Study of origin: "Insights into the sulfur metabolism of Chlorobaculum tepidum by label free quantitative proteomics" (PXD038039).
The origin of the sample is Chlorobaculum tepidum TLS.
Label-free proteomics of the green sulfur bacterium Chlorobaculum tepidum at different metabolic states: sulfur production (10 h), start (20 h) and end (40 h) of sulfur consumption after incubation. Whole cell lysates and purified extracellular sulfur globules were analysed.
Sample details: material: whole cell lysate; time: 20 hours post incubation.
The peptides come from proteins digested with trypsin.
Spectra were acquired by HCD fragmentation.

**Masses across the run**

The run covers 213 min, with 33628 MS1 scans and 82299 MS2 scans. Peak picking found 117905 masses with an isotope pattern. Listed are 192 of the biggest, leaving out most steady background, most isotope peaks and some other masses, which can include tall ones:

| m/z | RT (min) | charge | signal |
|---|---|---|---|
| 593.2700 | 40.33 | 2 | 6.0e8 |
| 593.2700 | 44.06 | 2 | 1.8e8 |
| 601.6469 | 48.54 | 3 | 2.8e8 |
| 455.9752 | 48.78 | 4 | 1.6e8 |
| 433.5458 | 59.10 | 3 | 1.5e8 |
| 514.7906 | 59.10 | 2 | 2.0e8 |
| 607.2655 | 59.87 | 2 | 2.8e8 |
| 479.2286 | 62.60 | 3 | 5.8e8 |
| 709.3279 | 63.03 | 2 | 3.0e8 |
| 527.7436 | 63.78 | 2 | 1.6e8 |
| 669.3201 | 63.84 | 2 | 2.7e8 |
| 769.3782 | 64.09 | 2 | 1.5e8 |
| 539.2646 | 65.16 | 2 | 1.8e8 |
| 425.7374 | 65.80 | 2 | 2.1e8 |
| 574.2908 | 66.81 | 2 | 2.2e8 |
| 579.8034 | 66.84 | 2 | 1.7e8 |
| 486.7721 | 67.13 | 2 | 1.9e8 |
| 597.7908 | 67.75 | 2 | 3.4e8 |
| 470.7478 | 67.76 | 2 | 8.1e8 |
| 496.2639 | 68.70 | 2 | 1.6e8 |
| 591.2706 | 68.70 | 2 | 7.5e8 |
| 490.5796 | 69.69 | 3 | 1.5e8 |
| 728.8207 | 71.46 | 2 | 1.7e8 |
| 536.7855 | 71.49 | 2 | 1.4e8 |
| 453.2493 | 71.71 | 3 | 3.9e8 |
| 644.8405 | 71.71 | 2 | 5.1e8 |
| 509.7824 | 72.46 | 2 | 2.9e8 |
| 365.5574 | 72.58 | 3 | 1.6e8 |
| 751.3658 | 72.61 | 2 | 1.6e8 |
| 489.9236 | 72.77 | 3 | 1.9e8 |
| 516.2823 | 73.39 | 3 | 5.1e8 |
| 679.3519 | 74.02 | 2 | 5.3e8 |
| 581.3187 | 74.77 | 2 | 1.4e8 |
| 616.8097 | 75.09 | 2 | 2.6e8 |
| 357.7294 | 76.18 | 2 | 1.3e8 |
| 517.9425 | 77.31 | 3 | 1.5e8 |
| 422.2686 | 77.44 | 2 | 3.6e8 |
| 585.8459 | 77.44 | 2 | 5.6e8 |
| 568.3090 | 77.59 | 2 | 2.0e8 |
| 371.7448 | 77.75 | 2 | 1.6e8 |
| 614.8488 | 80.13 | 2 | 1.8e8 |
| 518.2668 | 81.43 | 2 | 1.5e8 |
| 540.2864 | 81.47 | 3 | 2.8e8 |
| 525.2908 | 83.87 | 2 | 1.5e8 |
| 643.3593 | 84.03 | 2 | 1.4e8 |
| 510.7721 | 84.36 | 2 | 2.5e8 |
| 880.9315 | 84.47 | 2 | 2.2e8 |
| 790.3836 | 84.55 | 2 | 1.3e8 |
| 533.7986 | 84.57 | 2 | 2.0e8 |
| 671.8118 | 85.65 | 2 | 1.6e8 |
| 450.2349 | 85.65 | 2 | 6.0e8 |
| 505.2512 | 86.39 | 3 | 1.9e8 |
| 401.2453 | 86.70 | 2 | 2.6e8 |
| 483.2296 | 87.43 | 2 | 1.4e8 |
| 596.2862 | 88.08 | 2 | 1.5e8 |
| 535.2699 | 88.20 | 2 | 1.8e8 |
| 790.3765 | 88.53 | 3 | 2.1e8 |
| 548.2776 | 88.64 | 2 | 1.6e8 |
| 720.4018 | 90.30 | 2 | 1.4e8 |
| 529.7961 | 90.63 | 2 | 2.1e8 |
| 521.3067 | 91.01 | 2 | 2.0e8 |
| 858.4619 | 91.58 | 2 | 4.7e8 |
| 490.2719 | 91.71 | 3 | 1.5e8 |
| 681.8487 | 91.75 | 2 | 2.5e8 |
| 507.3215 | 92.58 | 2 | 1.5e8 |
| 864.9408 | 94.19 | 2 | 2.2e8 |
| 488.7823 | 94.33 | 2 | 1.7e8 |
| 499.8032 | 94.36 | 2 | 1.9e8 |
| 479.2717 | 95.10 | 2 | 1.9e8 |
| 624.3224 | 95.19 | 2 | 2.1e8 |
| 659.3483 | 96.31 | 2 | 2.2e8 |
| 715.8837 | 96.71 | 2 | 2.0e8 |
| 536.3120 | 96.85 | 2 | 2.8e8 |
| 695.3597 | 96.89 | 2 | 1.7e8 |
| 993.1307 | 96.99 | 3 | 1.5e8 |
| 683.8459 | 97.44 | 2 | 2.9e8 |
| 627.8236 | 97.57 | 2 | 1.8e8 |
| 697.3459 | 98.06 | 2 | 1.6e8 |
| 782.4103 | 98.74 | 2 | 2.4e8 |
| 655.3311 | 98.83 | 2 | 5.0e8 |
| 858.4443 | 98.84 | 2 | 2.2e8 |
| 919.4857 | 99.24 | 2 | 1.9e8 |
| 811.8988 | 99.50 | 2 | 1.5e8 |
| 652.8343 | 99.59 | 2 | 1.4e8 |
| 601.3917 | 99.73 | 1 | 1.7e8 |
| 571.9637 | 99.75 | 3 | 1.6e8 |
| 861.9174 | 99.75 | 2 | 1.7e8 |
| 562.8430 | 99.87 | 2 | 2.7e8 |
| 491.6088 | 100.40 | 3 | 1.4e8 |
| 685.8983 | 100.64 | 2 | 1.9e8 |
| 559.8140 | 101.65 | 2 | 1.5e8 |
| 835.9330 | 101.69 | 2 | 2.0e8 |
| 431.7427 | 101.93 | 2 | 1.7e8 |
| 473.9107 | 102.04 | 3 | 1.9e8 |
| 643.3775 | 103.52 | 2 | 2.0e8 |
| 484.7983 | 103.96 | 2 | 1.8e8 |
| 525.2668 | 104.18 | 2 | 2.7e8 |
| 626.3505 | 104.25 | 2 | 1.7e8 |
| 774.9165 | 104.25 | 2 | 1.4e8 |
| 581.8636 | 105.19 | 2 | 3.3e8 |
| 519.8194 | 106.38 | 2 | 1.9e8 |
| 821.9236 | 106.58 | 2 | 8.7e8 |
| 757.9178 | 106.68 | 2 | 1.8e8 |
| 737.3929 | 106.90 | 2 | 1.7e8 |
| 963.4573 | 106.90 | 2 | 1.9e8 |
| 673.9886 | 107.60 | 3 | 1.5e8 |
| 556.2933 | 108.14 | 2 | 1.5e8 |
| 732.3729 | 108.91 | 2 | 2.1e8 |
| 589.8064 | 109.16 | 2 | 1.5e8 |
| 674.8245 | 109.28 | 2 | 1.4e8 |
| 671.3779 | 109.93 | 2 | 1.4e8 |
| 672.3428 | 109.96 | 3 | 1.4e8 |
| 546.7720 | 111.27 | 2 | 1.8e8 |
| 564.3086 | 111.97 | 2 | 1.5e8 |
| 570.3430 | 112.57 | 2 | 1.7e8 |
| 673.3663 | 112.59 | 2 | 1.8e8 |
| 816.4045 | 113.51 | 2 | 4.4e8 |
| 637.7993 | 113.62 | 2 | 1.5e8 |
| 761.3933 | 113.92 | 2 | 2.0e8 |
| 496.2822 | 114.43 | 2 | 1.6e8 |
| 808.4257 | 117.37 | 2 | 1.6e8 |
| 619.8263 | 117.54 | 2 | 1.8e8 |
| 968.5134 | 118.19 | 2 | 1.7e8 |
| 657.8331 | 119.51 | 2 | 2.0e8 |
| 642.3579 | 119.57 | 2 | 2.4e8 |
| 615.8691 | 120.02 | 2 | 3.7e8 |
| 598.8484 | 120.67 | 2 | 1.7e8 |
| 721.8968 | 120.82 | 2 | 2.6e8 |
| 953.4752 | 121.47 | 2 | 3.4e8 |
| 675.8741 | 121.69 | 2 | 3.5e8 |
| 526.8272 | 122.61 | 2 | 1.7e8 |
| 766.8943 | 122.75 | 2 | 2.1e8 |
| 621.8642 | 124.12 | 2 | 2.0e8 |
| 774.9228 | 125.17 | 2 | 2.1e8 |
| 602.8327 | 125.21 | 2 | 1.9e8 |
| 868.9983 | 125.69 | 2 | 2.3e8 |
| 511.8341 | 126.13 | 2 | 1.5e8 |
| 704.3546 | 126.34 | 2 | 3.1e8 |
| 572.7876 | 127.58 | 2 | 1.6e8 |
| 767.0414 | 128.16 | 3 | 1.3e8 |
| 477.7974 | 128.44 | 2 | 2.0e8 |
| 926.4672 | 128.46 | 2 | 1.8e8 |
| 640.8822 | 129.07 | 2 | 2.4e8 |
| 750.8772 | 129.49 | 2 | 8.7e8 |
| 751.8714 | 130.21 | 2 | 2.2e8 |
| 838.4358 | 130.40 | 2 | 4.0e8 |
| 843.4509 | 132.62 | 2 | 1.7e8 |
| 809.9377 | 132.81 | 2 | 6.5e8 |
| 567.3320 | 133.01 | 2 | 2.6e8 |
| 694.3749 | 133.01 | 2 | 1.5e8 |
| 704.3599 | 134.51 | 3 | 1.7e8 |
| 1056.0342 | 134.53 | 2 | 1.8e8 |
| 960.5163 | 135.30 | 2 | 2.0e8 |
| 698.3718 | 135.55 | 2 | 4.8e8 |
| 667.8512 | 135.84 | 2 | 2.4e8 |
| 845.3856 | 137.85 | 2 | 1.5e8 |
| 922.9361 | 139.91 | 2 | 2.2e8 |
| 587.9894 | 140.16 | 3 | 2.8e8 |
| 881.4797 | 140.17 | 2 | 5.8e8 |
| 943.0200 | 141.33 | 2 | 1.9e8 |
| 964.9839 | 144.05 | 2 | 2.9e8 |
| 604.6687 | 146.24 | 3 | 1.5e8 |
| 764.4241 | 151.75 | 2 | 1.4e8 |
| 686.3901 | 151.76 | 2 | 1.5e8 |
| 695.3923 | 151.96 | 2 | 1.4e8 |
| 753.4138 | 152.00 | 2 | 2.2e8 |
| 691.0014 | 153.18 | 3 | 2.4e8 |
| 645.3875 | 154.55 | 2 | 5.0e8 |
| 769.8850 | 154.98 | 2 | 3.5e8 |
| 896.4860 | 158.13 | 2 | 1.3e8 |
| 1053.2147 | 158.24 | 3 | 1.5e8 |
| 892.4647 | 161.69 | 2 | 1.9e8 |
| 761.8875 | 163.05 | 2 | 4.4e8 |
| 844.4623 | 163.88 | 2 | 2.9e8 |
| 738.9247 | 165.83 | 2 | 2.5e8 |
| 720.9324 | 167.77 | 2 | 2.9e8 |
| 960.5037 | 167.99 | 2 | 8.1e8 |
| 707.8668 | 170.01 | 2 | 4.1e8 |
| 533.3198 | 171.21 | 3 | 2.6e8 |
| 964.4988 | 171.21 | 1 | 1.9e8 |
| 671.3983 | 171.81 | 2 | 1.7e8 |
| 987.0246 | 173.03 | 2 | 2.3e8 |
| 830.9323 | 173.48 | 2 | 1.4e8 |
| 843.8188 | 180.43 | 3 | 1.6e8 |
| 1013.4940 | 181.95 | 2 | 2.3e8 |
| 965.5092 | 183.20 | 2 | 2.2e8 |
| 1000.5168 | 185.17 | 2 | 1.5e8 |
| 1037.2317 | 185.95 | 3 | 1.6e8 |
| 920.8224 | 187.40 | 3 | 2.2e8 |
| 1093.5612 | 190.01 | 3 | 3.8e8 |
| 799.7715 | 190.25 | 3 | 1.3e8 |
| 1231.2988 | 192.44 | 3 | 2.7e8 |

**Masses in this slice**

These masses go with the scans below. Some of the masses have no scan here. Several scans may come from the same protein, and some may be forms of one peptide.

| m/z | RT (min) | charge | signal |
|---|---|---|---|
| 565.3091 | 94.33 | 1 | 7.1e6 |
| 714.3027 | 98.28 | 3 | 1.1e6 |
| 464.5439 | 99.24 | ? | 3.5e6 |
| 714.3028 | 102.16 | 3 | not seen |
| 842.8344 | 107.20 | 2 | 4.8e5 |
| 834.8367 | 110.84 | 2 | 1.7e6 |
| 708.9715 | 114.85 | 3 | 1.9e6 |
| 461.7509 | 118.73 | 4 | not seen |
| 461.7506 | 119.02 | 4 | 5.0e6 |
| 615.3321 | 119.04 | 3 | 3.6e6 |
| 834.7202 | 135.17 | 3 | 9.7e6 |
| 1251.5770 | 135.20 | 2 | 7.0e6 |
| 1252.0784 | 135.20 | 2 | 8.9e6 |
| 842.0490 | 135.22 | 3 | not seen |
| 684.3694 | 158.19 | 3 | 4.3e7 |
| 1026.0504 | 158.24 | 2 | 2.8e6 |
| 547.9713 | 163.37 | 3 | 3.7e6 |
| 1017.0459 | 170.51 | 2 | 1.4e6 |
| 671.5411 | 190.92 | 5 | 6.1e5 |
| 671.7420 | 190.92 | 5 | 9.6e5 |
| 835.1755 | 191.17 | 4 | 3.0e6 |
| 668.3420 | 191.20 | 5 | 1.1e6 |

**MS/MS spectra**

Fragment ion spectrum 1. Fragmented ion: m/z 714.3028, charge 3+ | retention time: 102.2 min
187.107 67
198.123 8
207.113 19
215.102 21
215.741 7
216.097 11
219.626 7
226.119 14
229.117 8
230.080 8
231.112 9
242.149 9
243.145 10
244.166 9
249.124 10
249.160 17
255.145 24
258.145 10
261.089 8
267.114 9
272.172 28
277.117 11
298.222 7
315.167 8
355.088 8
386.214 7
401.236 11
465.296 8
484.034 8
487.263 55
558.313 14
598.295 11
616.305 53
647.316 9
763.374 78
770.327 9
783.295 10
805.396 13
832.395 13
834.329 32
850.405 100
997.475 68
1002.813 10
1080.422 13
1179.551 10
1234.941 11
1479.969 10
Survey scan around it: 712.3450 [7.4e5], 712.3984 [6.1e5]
Assignments:
* 272.172 = y(2) +PR
* 386.214 = y(3) +N
* 487.263 = y(4) +T
* 616.305 = y(5) +E
* 763.374 = y(6) +F
* 850.405 = y(7) +S
* 997.475 = y(8) +F
* 215.102 = b(2) +DV
* 834.329 = b(7)
* 255.145 = y(2)-NH3
* 598.295 = y(5)-H2O
* 832.395 = y(7)-H2O
* 770.327 = b(7)-CH4SO
* 187.107 = a(2)
* 216.097 = internal-TN
* 243.145 = internal-NK
* 249.124 = internal-FE-CO
* 277.117 = internal-FE
Best candidate: DVNKM[+15.9949]DDYM[+15.9949]FSFETNPR
Assignment confidence: 99%
Protein: Coproporphyrinogen-III oxidase (hemN, Q8KFF5)

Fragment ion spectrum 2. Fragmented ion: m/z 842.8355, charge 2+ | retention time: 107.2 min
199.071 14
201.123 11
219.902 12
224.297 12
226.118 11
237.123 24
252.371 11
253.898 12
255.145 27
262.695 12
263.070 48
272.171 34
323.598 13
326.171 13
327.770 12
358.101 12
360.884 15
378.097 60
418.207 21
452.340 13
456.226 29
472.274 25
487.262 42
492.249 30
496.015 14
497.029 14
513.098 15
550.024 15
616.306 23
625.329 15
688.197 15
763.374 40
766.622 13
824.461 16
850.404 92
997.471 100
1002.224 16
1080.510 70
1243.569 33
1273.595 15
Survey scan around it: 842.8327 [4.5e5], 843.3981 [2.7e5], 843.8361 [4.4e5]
Against scan 1, this peptide measures about 456.23 Da lighter. Shared peaks include scan 1's y(2), y(4), y(5), y(6), y(7) and y(8). Moved by the same mass: that scan's b(7) to 378.097 (b(3) here).
Assignments:
* 272.171 = y(2) +PR
* 487.262 = y(4) +TN
* 616.306 = y(5) +E
* 763.374 = y(6) +F
* 850.404 = y(7) +S
* 997.471 = y(8) +F
* 263.070 = b(2) +M[+15.9949]D
* 378.097 = b(3) +D
* 688.197 = b(5) +YM[+15.9949]
* 255.145 = y(2)-NH3
* 1080.510 = y(9)-CH4SO
* 1243.569 = y(10)-CH4SO
* 199.071 = b(2)-CH4SO
Best candidate: M[+15.9949]DDYM[+15.9949]FSFETNPR
Assignment confidence: 99%
Protein: Coproporphyrinogen-III oxidase (hemN, Q8KFF5)

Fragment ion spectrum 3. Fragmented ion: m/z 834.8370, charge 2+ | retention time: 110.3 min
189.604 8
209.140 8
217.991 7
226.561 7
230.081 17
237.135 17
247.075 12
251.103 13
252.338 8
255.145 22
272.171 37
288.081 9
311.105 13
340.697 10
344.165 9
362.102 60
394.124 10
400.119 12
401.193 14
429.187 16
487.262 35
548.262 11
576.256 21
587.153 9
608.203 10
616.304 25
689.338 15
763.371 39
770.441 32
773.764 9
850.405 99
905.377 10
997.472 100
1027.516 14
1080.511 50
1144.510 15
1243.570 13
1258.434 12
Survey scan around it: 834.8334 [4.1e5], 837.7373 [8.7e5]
Compared with scan 2, this peptide measures about 16.00 Da lighter. The peaks in common include scan 2's y(2), y(4), y(5), y(6), y(7) and y(8). Shifted by that mass: scan 2's b(2) to 247.075, b(3) to 362.102.
Assignments:
* 272.171 = y(2) +PR
* 487.262 = y(4) +TN
* 616.304 = y(5) +E
* 763.371 = y(6) +F
* 850.405 = y(7) +S
* 997.472 = y(8) +F
* 1144.510 = y(9) +M[+15.9949]
* 247.075 = b(2) +MD
* 362.102 = b(3) +D
* 255.145 = y(2)-NH3
* 1080.511 = y(9)-CH4SO
* 1243.570 = y(10)-CH4SO
* 608.203 = b(5)-CH4SO
* 311.105 = internal-YM[+15.9949]
* 394.124 = internal-DDY
Best candidate: MDDYM[+15.9949]FSFETNPR
Assignment confidence: 99%
Protein: Coproporphyrinogen-III oxidase (hemN, Q8KFF5)

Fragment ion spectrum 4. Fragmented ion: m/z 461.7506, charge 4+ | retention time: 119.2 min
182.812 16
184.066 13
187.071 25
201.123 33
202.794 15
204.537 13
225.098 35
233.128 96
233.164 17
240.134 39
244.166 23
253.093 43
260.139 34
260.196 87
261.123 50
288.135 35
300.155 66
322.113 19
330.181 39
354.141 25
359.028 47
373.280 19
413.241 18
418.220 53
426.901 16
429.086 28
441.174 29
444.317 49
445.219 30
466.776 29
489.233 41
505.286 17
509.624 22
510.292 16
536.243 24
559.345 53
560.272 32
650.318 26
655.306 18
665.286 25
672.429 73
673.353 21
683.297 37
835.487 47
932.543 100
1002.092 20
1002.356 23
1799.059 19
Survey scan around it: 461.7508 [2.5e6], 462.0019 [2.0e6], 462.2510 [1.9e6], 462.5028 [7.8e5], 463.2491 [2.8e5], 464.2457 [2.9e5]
Assignments:
* 260.196 = y(2) +IK
* 373.280 = y(3) +L
* 444.317 = y(4) +A
* 559.345 = y(5) +D
* 672.429 = y(6) +I
* 835.487 = y(7) +Y
* 932.543 = y(8) +P
* 466.776 = y(8) 2+
* 509.624 = y(13) 3+
* 655.306 = b(6)
* 300.155 = internal-IDA
* 354.141 = internal-TDH
* 413.241 = internal-IDAL
* 441.174 = internal-TDHS
* 489.233 = internal-PYID
* 560.272 = internal-PYIDA
* 673.353 = internal-PYIDAL
Best candidate: TTDHSLEKPYIDALIK
Assignment confidence: 99%
Protein: Coproporphyrinogen-III oxidase (hemN, Q8KFF5)

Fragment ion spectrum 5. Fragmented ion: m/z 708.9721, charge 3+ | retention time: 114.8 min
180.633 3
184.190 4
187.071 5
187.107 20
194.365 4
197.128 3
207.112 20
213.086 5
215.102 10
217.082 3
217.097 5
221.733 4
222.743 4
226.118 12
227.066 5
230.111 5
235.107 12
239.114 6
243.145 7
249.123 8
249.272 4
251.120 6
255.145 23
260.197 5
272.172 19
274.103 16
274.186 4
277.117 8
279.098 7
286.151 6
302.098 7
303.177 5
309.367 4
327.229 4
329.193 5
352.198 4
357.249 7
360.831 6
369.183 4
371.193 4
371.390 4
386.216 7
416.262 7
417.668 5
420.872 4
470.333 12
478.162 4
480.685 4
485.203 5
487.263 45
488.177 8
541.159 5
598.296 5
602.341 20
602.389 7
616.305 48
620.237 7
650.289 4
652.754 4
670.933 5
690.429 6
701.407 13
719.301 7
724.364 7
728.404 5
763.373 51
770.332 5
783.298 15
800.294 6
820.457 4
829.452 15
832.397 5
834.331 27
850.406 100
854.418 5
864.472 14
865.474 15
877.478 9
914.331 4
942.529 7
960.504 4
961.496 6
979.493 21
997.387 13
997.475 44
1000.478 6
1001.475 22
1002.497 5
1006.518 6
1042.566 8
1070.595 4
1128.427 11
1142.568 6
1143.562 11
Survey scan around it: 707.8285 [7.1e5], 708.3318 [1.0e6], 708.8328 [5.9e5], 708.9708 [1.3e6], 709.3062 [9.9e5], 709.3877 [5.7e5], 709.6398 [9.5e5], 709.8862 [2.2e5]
Compared with scan 1, the neutral mass is about 15.99 Da lighter. Recurring here: scan 1's b(7), y(2), y(3), y(4), y(5), y(6), y(7) and y(8).
Assignments:
* 272.172 = y(2) +PR
* 386.216 = y(3) +N
* 487.263 = y(4) +T
* 616.305 = y(5) +E
* 763.373 = y(6) +F
* 850.406 = y(7) +S
* 997.475 = y(8) +F
* 215.102 = b(2) +DV
* 719.301 = b(6)
* 834.331 = b(7) +D
* 417.668 = b(7) 2+
* 997.387 = b(8) +Y
* 1128.427 = b(9) +M
* 255.145 = y(2)-NH3
* 369.183 = y(3)-NH3
* 598.296 = y(5)-H2O
* 832.397 = y(7)-H2O
* 770.332 = b(7)-CH4SO
* 187.107 = a(2)
* 207.112 = internal-FS-CO
* 217.097 = internal-FS-H2O
* 235.107 = internal-FS
* 243.145 = internal-NK
* 249.123 = internal-FE-CO
* 277.117 = internal-FE
* 279.098 = internal-DY
* 541.159 = internal-M[+15.9949]DDY
Best candidate: DVNKM[+15.9949]DDYMFSFETNPR
Assignment confidence: 99%
Protein: Coproporphyrinogen-III oxidase (hemN, Q8KFF5)
Likely co-fragmented peptide: SGEYDYVWLQR [z=2] - b(3) 274.103, y(2) 303.177, y(3) 416.262, y(4) 602.341, y(5) 701.407, y(6) 864.472, y(7) 979.493, y(8) 1142.568

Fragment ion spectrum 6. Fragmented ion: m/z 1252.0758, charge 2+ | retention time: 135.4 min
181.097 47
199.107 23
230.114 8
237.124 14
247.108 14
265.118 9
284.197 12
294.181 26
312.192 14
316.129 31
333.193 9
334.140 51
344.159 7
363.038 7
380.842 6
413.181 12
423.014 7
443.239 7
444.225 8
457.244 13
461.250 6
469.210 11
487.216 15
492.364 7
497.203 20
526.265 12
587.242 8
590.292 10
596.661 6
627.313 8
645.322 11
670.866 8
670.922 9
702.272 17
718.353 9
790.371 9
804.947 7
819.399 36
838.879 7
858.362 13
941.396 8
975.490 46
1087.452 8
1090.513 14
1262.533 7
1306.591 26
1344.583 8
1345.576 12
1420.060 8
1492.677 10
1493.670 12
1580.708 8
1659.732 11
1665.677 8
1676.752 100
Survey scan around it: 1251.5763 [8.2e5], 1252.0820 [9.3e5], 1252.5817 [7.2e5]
Assignments:
* 333.193 = y(2) +WK
* 461.250 = y(3) +Q
* 590.292 = y(4) +E
* 718.353 = y(5) +Q
* 819.399 = y(6) +T
* 975.490 = y(8) +GV
* 1090.513 = y(9) +D
* 1306.591 = y(11) +SE
* 1492.677 = y(12) +W
* 1676.752 = y(14) +PS
* 838.879 = y(14) 2+
* 265.118 = b(2) +YT
* 443.239 = y(3)-H2O
* 444.225 = y(3)-NH3
* 1659.732 = y(14)-NH3
* 247.108 = b(2)-H2O
* 334.140 = b(3)-H2O
* 497.203 = b(4)-H2O
* 237.124 = a(2)
* 181.097 = internal-PT-H2O
* 199.107 = internal-PT
* 230.114 = internal-TQ
* 294.181 = internal-PTI-H2O
* 312.192 = internal-PTI
* 487.216 = internal-TQEQ
* 587.242 = internal-PSWSE
* 702.272 = internal-PSWSED
* 1493.670 = y(12) iso1
Best candidate: YTSYPTIPSWSEDGVTQEQWK via the M+1 peak
Assignment confidence: 99%
Protein: Coproporphyrinogen-III oxidase (hemN, Q8KFF5)

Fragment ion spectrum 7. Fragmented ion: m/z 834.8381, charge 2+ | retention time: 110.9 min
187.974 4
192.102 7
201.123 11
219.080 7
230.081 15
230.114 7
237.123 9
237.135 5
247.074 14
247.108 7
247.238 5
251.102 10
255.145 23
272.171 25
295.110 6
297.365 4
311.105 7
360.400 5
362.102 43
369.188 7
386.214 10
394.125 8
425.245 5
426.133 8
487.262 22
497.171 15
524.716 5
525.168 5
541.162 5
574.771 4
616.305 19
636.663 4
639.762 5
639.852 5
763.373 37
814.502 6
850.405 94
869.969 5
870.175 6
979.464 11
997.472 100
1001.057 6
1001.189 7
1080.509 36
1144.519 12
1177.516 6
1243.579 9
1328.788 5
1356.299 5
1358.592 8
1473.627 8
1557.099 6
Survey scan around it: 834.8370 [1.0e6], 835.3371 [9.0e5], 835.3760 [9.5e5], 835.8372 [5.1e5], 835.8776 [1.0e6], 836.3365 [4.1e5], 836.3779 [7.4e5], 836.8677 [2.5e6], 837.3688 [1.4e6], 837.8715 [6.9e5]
Same precursor as scan 3. The peaks in common include scan 3's b(3), y(2), y(4), y(5), y(6), y(7), y(8) and y(9).
Assignments:
* 272.171 = y(2) +PR
* 386.214 = y(3) +N
* 487.262 = y(4) +T
* 616.305 = y(5) +E
* 763.373 = y(6) +F
* 850.405 = y(7) +S
* 997.472 = y(8) +F
* 1144.519 = y(9) +M[+15.9949]
* 247.074 = b(2) +MD
* 362.102 = b(3) +D
* 525.168 = b(4) +Y
* 255.145 = y(2)-NH3
* 369.188 = y(3)-NH3
* 979.464 = y(8)-H2O
* 1080.509 = y(9)-CH4SO
* 1243.579 = y(10)-CH4SO
* 1358.592 = y(11)-CH4SO
* 1473.627 = y(12)-CH4SO
* 219.080 = a(2)
* 497.171 = a(4)
* 295.110 = internal-M[+15.9949]F
* 311.105 = internal-YM[+15.9949]
* 394.125 = internal-DDY
* 426.133 = internal-DYM[+15.9949]
* 541.162 = internal-DDYM[+15.9949]
Best candidate: MDDYM[+15.9949]FSFETNPR
Assignment confidence: 99%
Protein: Coproporphyrinogen-III oxidase (hemN, Q8KFF5)

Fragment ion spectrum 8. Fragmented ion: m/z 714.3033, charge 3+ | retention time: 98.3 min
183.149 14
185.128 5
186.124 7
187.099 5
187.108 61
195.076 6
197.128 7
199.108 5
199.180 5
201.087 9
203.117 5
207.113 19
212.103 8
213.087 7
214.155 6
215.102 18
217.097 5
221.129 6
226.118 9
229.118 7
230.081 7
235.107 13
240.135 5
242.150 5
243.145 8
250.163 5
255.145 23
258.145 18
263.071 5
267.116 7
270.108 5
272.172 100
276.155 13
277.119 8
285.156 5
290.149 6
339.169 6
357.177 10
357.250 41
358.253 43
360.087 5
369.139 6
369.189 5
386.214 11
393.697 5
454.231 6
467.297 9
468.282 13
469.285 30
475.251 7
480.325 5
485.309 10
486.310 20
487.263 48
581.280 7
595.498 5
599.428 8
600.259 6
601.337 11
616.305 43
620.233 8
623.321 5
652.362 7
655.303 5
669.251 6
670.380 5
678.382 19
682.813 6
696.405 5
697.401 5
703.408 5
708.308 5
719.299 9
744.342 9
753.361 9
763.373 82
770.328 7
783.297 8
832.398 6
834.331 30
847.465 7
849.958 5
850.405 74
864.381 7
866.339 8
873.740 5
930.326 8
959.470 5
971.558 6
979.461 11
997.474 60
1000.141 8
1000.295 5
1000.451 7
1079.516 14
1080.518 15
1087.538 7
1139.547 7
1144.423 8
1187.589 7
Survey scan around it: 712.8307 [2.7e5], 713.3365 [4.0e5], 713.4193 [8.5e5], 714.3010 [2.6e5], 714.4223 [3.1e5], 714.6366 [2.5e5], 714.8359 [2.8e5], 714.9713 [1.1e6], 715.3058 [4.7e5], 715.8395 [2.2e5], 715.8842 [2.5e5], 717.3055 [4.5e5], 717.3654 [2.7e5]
The same precursor as scan 1, but 4 min earlier. The peaks in common include that scan's b(7), y(2), y(3), y(4), y(5), y(6), y(7) and y(8).
Assignments:
* 272.172 = y(2) +PR
* 386.214 = y(3) +N
* 487.263 = y(4) +T
* 616.305 = y(5) +E
* 763.373 = y(6) +F
* 850.405 = y(7) +S
* 997.474 = y(8) +F
* 215.102 = b(2) +DV
* 719.299 = b(6)
* 834.331 = b(7) +D
* 1144.423 = b(9) +YM[+15.9949]
* 255.145 = y(2)-NH3
* 369.189 = y(3)-NH3
* 832.398 = y(7)-H2O
* 979.461 = y(8)-H2O
* 1080.518 = y(9)-CH4SO
* 655.303 = b(6)-CH4SO
* 770.328 = b(7)-CH4SO
* 187.108 = a(2)
* 207.113 = internal-FS-CO
* 212.103 = internal-NP
* 217.097 = internal-FS-H2O
* 235.107 = internal-FS
* 243.145 = internal-NK
* 263.071 = internal-M[+15.9949]D
* 277.119 = internal-FE
Best candidate: DVNKM[+15.9949]DDYM[+15.9949]FSFETNPR
Assignment confidence: 99%
Protein: Coproporphyrinogen-III oxidase (hemN, Q8KFF5)

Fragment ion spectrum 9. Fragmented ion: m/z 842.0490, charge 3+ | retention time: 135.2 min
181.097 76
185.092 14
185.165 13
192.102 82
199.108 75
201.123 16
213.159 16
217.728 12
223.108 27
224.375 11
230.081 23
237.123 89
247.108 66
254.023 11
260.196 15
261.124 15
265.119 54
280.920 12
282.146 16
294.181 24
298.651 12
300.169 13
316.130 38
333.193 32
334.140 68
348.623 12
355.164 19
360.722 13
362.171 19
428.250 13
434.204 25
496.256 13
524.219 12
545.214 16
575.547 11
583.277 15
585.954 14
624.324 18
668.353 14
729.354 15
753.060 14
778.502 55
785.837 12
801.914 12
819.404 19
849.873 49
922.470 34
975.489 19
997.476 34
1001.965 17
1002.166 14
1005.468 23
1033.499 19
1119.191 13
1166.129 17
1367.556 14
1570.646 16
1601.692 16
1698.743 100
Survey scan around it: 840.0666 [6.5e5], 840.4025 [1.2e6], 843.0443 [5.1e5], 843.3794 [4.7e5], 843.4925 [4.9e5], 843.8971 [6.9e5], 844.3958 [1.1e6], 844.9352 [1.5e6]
Assignments:
* 333.193 = y(2) +WK
* 819.404 = y(6)
* 975.489 = y(8) +GV
* 1601.692 = y(13)
* 1698.743 = y(14) +P
* 849.873 = y(14) 2+
* 1005.468 = y(17) 2+ +PTI
* 265.119 = b(2) +YT
* 247.108 = b(2)-H2O
* 334.140 = b(3)-H2O
* 237.123 = a(2)
* 362.171 = internal-YPT
Best candidate: YTSYPTIPSWSEDGVTQEQWK and a sodium ion in place of a proton (+21.982 Da), position not fixed by the fragments
Assignment confidence: 40%
Other candidates: something else (prob. 60%)
Protein: Coproporphyrinogen-III oxidase (hemN, Q8KFF5), if the peptide is right

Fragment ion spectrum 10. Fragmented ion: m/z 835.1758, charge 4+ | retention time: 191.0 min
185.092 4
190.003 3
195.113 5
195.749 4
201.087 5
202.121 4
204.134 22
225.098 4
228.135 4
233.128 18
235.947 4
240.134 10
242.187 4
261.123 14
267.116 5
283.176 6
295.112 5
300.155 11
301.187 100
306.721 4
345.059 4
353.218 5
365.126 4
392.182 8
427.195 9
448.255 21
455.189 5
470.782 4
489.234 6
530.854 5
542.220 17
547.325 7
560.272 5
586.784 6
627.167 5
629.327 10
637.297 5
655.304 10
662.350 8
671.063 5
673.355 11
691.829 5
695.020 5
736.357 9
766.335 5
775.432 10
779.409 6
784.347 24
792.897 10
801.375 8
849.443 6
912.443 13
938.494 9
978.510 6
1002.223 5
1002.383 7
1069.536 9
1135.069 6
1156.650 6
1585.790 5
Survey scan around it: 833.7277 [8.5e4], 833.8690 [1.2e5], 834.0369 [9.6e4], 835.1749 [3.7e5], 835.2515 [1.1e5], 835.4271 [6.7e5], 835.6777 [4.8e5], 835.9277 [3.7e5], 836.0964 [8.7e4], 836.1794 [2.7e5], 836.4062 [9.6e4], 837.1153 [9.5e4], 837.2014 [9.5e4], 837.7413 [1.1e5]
Assignments:
* 204.134 = y(2) +GK
* 301.187 = y(3) +P
* 448.255 = y(4) +F
* 547.325 = y(5) +V
* 662.350 = y(6) +D
* 775.432 = y(7) +L
* 938.494 = y(8) +Y
* 1069.536 = y(9) +M
* 455.189 = b(4)
* 542.220 = b(5) +S
* 655.304 = b(6) +L
* 784.347 = b(7) +E
* 912.443 = b(8) +K
* 586.784 = b(10) 2+ +PY
* 736.357 = b(13) 2+ +IDA
* 792.897 = b(14) 2+ +L
* 849.443 = b(15) 2+ +I
* 1135.069 = b(19) 2+
* 283.176 = y(3)-H2O
* 185.092 = b(2)-H2O
* 637.297 = b(6)-H2O
* 766.335 = b(7)-H2O
* 691.829 = b(12)-H2O 2+
* 427.195 = a(4)
* 225.098 = internal-HS
* 233.128 = internal-PY-CO
* 242.187 = internal-IK
* 261.123 = internal-PY
* 267.116 = internal-MY-CO
* 295.112 = internal-MY
* 300.155 = internal-IDA
* 392.182 = internal-YID
* 489.234 = internal-PYID
* 560.272 = internal-PYIDA
* 673.355 = internal-PYIDAL
Best candidate: TTDHSLEKPYIDALIKEWQMYLDVFPGK
Assignment confidence: 99%
Protein: Coproporphyrinogen-III oxidase (hemN, Q8KFF5)

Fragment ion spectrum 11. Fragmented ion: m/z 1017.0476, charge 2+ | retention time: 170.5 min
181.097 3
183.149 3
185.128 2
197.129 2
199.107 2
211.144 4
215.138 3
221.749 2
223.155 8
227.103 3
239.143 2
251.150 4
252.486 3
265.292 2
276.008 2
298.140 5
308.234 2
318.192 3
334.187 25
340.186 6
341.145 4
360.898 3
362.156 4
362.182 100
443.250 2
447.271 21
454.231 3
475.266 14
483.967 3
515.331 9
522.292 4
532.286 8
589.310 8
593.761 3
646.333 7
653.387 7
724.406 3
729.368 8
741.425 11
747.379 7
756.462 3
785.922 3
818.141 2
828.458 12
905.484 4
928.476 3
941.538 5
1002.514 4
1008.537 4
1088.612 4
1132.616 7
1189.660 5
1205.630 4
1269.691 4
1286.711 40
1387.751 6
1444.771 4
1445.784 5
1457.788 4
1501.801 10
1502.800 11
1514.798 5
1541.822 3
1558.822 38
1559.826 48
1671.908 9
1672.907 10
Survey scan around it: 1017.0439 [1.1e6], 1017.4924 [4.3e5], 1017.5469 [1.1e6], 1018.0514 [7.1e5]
Assignments:
* 515.331 = y(4)
* 741.425 = y(6) +PE
* 828.458 = y(7) +S
* 941.538 = y(8) +L
* 1088.612 = y(9) +F
* 1189.660 = y(10) +T
* 1286.711 = y(11) +P
* 1387.751 = y(12) +T
* 1444.771 = y(13) +G
* 1501.801 = y(14) +G
* 1558.822 = y(15) +G
* 1671.908 = y(16) +I
* 362.182 = b(3) +[-18.0106]-ELH
* 475.266 = b(4) +I
* 532.286 = b(5) +G
* 589.310 = b(6) +G
* 646.333 = b(7) +G
* 747.379 = b(8) +T
* 1205.630 = b(12)
* 1269.691 = y(11)-NH3
* 729.368 = b(8)-H2O
* 197.129 = a(2)
* 334.187 = a(3)
* 447.271 = a(4)
* 1008.537 = precursor-NH3 2+
* 181.097 = internal-TP-H2O
* 199.107 = internal-TP
* 223.155 = internal-LH-CO
* 227.103 = internal-PE
* 251.150 = internal-LH
* 341.145 = internal-PEN
* 454.231 = internal-PENL
* 1445.784 = y(13) iso1
* 1502.800 = y(14) iso1
* 1559.826 = y(15) iso1
* 1672.907 = y(16) iso1
Best candidate: [-18.0106]-ELHIGGGTPTFLSPENLIR
Assignment confidence: 75%
Other candidates: something else (prob. 25%)
Protein: Coproporphyrinogen-III oxidase (hemN, Q8KFF5), if the peptide is right

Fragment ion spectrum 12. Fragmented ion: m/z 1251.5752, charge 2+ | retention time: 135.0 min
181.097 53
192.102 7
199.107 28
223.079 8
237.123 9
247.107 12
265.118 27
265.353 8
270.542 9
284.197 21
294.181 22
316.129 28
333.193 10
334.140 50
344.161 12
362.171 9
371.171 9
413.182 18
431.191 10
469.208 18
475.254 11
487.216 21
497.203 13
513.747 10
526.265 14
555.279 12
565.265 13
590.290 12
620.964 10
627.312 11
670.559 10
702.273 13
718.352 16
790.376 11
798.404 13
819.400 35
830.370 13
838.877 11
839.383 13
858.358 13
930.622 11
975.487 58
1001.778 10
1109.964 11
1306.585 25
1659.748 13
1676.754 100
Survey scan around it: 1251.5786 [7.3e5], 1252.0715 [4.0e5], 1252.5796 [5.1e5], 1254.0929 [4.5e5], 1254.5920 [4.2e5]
Assignments:
* 333.193 = y(2) +WK
* 590.290 = y(4) +EQ
* 718.352 = y(5) +Q
* 819.400 = y(6) +T
* 975.487 = y(8) +GV
* 1306.585 = y(11) +SED
* 1676.754 = y(14) +PSW
* 838.877 = y(14) 2+
* 265.118 = b(2) +YT
* 830.370 = y(14)-NH3 2+
* 247.107 = b(2)-H2O
* 334.140 = b(3)-H2O
* 497.203 = b(4)-H2O
* 237.123 = a(2)
* 181.097 = internal-PT-H2O
* 199.107 = internal-PT
* 344.161 = internal-YPT-H2O
* 362.171 = internal-YPT
* 371.171 = internal-PSW
* 475.254 = internal-YPTI
* 487.216 = internal-TQEQ
* 702.273 = internal-PSWSED
* 839.383 = y(14) 2+ iso1
Best candidate: YTSYPTIPSWSEDGVTQEQWK
Assignment confidence: 90%
Protein: Coproporphyrinogen-III oxidase (hemN, Q8KFF5)

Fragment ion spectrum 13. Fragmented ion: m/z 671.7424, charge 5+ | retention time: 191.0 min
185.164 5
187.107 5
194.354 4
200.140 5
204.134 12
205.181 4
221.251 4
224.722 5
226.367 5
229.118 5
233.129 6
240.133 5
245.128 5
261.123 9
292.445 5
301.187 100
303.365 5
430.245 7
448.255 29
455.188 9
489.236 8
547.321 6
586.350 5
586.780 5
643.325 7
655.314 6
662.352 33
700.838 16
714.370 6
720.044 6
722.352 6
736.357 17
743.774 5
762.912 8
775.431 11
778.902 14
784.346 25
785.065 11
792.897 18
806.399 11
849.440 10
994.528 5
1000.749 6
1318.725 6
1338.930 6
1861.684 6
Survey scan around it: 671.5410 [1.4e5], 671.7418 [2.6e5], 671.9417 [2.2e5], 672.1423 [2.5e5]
Assignments:
* 204.134 = y(2) +GK
* 301.187 = y(3) +P
* 448.255 = y(4) +F
* 547.321 = y(5) +V
* 662.352 = y(6) +D
* 775.431 = y(7) +L
* 455.188 = b(4)
* 784.346 = b(7) +SLE
* 586.780 = b(10) 2+ +KPY
* 643.325 = b(11) 2+ +I
* 700.838 = b(12) 2+ +D
* 736.357 = b(13) 2+ +A
* 792.897 = b(14) 2+ +L
* 849.440 = b(15) 2+ +I
* 714.370 = b(18) 3+ +KEW
* 187.107 = y(2)-NH3
* 430.245 = y(4)-H2O
* 229.118 = internal-ID
* 233.129 = internal-PY-CO
* 245.128 = internal-FP
* 261.123 = internal-PY
* 489.236 = internal-PYID
Best candidate: TTDHSLEKPYIDALIKEWQM[+15.9949]YLDVFPGK via the M+1 peak
Assignment confidence: 90%
Other candidates: TTDHSLEKPYIDALIKEW[+15.9949]QMYLDVFPGK via the M+1 peak (prob. 10%)
Protein: Coproporphyrinogen-III oxidase (hemN, Q8KFF5)

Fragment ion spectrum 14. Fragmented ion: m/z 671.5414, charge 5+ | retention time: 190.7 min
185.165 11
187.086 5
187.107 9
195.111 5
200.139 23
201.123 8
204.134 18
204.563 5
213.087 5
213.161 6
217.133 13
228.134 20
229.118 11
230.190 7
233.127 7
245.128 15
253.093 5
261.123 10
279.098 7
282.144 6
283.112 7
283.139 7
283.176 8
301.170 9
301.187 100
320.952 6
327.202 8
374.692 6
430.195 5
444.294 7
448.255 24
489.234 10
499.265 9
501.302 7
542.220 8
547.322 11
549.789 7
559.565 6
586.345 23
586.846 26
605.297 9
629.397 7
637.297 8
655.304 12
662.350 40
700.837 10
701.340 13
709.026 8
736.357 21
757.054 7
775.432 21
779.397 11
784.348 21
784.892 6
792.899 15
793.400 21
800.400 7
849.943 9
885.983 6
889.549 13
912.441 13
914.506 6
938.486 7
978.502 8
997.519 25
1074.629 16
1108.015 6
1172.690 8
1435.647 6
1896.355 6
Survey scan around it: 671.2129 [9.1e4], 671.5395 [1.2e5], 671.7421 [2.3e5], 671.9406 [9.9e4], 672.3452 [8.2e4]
Against scan 10, this peptide measures about 16.00 Da heavier. Shared peaks include that scan's b(13) 2+, b(14) 2+, y(2), y(3), y(4), y(5), y(6) and y(7).
Assignments:
* 204.134 = y(2) +GK
* 301.187 = y(3) +P
* 448.255 = y(4) +F
* 547.322 = y(5) +V
* 662.350 = y(6) +D
* 775.432 = y(7) +L
* 542.220 = b(5)
* 655.304 = b(6) +L
* 784.348 = b(7) +E
* 912.441 = b(8) +K
* 700.837 = b(12) 2+
* 736.357 = b(13) 2+ +A
* 792.899 = b(14) 2+ +L
* 757.054 = b(19) 3+
* 187.107 = y(2)-NH3
* 283.176 = y(3)-H2O
* 637.297 = b(6)-H2O
* 201.123 = internal-SL
* 217.133 = internal-FP-CO
* 229.118 = internal-ID
* 233.127 = internal-PY-CO
* 245.128 = internal-FP
* 253.093 = internal-DH
* 261.123 = internal-PY
* 489.234 = internal-PYID
* 701.340 = b(12) 2+ iso1
* 793.400 = b(14) 2+ iso1
Best candidate: TTDHSLEKPYIDALIKEWQM[+15.9949]YLDVFPGK
Assignment confidence: 99%
Protein: Coproporphyrinogen-III oxidase (hemN, Q8KFF5)

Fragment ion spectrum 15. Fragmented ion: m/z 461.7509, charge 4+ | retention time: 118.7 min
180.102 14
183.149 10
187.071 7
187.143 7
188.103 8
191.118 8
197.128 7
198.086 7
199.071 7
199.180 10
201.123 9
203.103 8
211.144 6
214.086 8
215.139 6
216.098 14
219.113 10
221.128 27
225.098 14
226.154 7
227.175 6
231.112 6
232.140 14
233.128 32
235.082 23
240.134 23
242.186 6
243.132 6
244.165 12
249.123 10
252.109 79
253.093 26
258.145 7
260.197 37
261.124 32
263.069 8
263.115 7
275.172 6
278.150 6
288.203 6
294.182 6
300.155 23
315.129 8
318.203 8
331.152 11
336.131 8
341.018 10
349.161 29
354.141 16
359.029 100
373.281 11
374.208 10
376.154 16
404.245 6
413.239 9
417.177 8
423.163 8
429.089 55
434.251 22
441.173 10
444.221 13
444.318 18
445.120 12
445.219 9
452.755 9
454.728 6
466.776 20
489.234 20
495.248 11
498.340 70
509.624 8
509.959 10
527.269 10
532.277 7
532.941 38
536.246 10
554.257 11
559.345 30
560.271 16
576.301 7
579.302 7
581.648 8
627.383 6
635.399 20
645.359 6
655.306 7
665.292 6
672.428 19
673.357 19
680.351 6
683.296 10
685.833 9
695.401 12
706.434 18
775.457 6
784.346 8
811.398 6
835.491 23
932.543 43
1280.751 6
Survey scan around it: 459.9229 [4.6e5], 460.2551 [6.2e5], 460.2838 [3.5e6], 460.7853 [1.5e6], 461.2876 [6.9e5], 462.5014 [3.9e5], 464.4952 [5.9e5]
The same precursor as scan 4. Recurring here: scan 4's y(3), y(4), y(5), y(6), y(7), y(8), y(8) 2+ and y(13) 3+.
Assignments:
* 260.197 = y(2) +IK
* 373.281 = y(3) +L
* 187.143 = y(3) 2+
* 444.318 = y(4) +A
* 559.345 = y(5) +D
* 672.428 = y(6) +I
* 835.491 = y(7) +Y
* 932.543 = y(8) +P
* 466.776 = y(8) 2+
* 695.401 = y(12) 2+
* 509.624 = y(13) 3+ +H
* 581.648 = y(15) 3+ +TD
* 203.103 = b(2) +TT
* 655.306 = b(6)
* 784.346 = b(7) +E
* 242.186 = y(2)-H2O
* 509.959 = y(13) 3+ iso1
Best candidate: TTDHSLEKPYIDALIK
Assignment confidence: 99%
Protein: Coproporphyrinogen-III oxidase (hemN, Q8KFF5)

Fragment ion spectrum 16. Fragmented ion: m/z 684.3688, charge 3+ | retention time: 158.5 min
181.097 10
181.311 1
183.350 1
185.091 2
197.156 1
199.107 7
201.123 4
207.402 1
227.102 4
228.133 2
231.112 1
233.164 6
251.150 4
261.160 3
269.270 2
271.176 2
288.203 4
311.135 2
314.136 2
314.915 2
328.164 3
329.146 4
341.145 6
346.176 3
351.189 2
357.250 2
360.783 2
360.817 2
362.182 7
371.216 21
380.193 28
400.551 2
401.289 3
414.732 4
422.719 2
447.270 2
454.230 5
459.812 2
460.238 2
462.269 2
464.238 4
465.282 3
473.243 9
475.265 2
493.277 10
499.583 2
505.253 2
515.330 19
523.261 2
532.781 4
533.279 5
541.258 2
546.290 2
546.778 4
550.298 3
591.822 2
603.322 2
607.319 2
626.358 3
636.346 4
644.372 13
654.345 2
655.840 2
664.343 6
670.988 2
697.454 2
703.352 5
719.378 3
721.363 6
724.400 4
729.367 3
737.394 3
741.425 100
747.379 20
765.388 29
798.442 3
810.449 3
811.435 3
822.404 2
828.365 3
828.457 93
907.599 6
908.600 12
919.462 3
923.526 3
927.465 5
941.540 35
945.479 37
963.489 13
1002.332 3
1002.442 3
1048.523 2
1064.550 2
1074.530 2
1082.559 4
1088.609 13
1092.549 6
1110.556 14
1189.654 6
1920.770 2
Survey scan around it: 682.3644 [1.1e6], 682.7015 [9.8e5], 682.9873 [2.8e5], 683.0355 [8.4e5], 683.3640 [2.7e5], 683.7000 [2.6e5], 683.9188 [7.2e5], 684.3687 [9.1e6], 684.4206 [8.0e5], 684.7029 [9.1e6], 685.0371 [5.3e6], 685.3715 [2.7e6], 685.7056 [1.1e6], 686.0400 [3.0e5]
Assignments:
* 288.203 = y(2) +IR
* 401.289 = y(3) +L
* 515.330 = y(4) +N
* 644.372 = y(5) +E
* 741.425 = y(6) +P
* 371.216 = y(6) 2+
* 828.457 = y(7) +S
* 414.732 = y(7) 2+
* 941.540 = y(8) +L
* 1088.609 = y(9) +F
* 1189.654 = y(10) +T
* 380.193 = b(3) +ELH
* 493.277 = b(4) +I
* 550.298 = b(5) +G
* 607.319 = b(6) +G
* 664.343 = b(7) +G
* 765.388 = b(8) +T
* 963.489 = b(10) +PT
* 1110.556 = b(11) +F
* 655.840 = b(13) 2+ +LS
* 271.176 = y(2)-NH3
* 626.358 = y(5)-H2O
* 724.400 = y(6)-NH3
* 810.449 = y(7)-H2O
* 811.435 = y(7)-NH3
* 923.526 = y(8)-H2O
* 462.269 = y(8)-H2O 2+
* 362.182 = b(3)-H2O
* 475.265 = b(4)-H2O
* 747.379 = b(8)-H2O
* 422.719 = b(9)-H2O 2+
* 945.479 = b(10)-H2O
* 473.243 = b(10)-H2O 2+
* 1092.549 = b(11)-H2O
* 546.778 = b(11)-H2O 2+
* 603.322 = b(12)-H2O 2+
* 465.282 = a(4)
* 636.346 = a(7)
* 737.394 = a(8)
* 1082.559 = a(11)
* 181.097 = internal-TP-H2O
* 185.091 = internal-SP
* 199.107 = internal-TP
* 201.123 = internal-LS
* 227.102 = internal-PE
* 228.133 = internal-NL
* 233.164 = internal-FL-CO
* 251.150 = internal-LH
* 261.160 = internal-FL
* 314.136 = internal-SPE
* 328.164 = internal-PTF-H2O
* 341.145 = internal-PEN
* 346.176 = internal-PTF
* 454.230 = internal-PENL
* 546.290 = internal-PTFLS
Best candidate: ELHIGGGTPTFLSPENLIR
Assignment confidence: 99%
Protein: Coproporphyrinogen-III oxidase (hemN, Q8KFF5)

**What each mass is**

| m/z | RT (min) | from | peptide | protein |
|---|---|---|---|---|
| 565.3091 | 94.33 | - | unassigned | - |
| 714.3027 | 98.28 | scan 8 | DVNKM[+15.9949]DDYM[+15.9949]FSFETNPR | hemN |
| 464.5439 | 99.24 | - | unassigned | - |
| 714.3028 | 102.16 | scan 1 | DVNKM[+15.9949]DDYM[+15.9949]FSFETNPR | hemN |
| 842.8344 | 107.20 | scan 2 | M[+15.9949]DDYM[+15.9949]FSFETNPR | hemN |
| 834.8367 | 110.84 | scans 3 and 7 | MDDYM[+15.9949]FSFETNPR | hemN |
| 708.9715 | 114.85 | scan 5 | DVNKM[+15.9949]DDYMFSFETNPR | hemN |
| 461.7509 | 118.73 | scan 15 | TTDHSLEKPYIDALIK | hemN |
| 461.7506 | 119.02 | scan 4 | TTDHSLEKPYIDALIK | hemN |
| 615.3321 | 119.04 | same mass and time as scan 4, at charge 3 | TTDHSLEKPYIDALIK | hemN |
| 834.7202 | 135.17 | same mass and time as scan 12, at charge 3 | YTSYPTIPSWSEDGVTQEQWK | hemN |
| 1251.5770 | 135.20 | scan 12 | YTSYPTIPSWSEDGVTQEQWK | hemN |
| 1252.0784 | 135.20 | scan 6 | YTSYPTIPSWSEDGVTQEQWK via the M+1 peak | hemN |
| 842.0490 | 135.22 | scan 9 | YTSYPTIPSWSEDGVTQEQWK + a sodium ion in place of a proton (+21.982 Da) (site open) (only a guess) | hemN, if the peptide is right |
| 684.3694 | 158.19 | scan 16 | ELHIGGGTPTFLSPENLIR | hemN |
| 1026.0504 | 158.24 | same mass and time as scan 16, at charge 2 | ELHIGGGTPTFLSPENLIR | hemN |
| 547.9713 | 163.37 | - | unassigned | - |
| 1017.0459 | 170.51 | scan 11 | [-18.0106]-ELHIGGGTPTFLSPENLIR (uncertain) | hemN, if the peptide is right |
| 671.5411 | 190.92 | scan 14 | TTDHSLEKPYIDALIKEWQM[+15.9949]YLDVFPGK | hemN |
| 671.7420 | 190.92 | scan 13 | TTDHSLEKPYIDALIKEWQM[+15.9949]YLDVFPGK via the M+1 peak (site uncertain) | hemN |
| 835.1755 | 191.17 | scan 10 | TTDHSLEKPYIDALIKEWQMYLDVFPGK | hemN |
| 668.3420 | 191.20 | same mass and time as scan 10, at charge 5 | TTDHSLEKPYIDALIKEWQMYLDVFPGK | hemN |

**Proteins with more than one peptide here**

- Scans 1, 2, 3, 4, 5, 6, 7, 8, 10, 12, 13, 14, 15 and 16: 6 peptides of Coproporphyrinogen-III oxidase (hemN, Q8KFF5). These scans cover residues 20-40, 79-106, 111-129 and 137-153 of its 476 residues. Scans 9 and 11 may belong here too.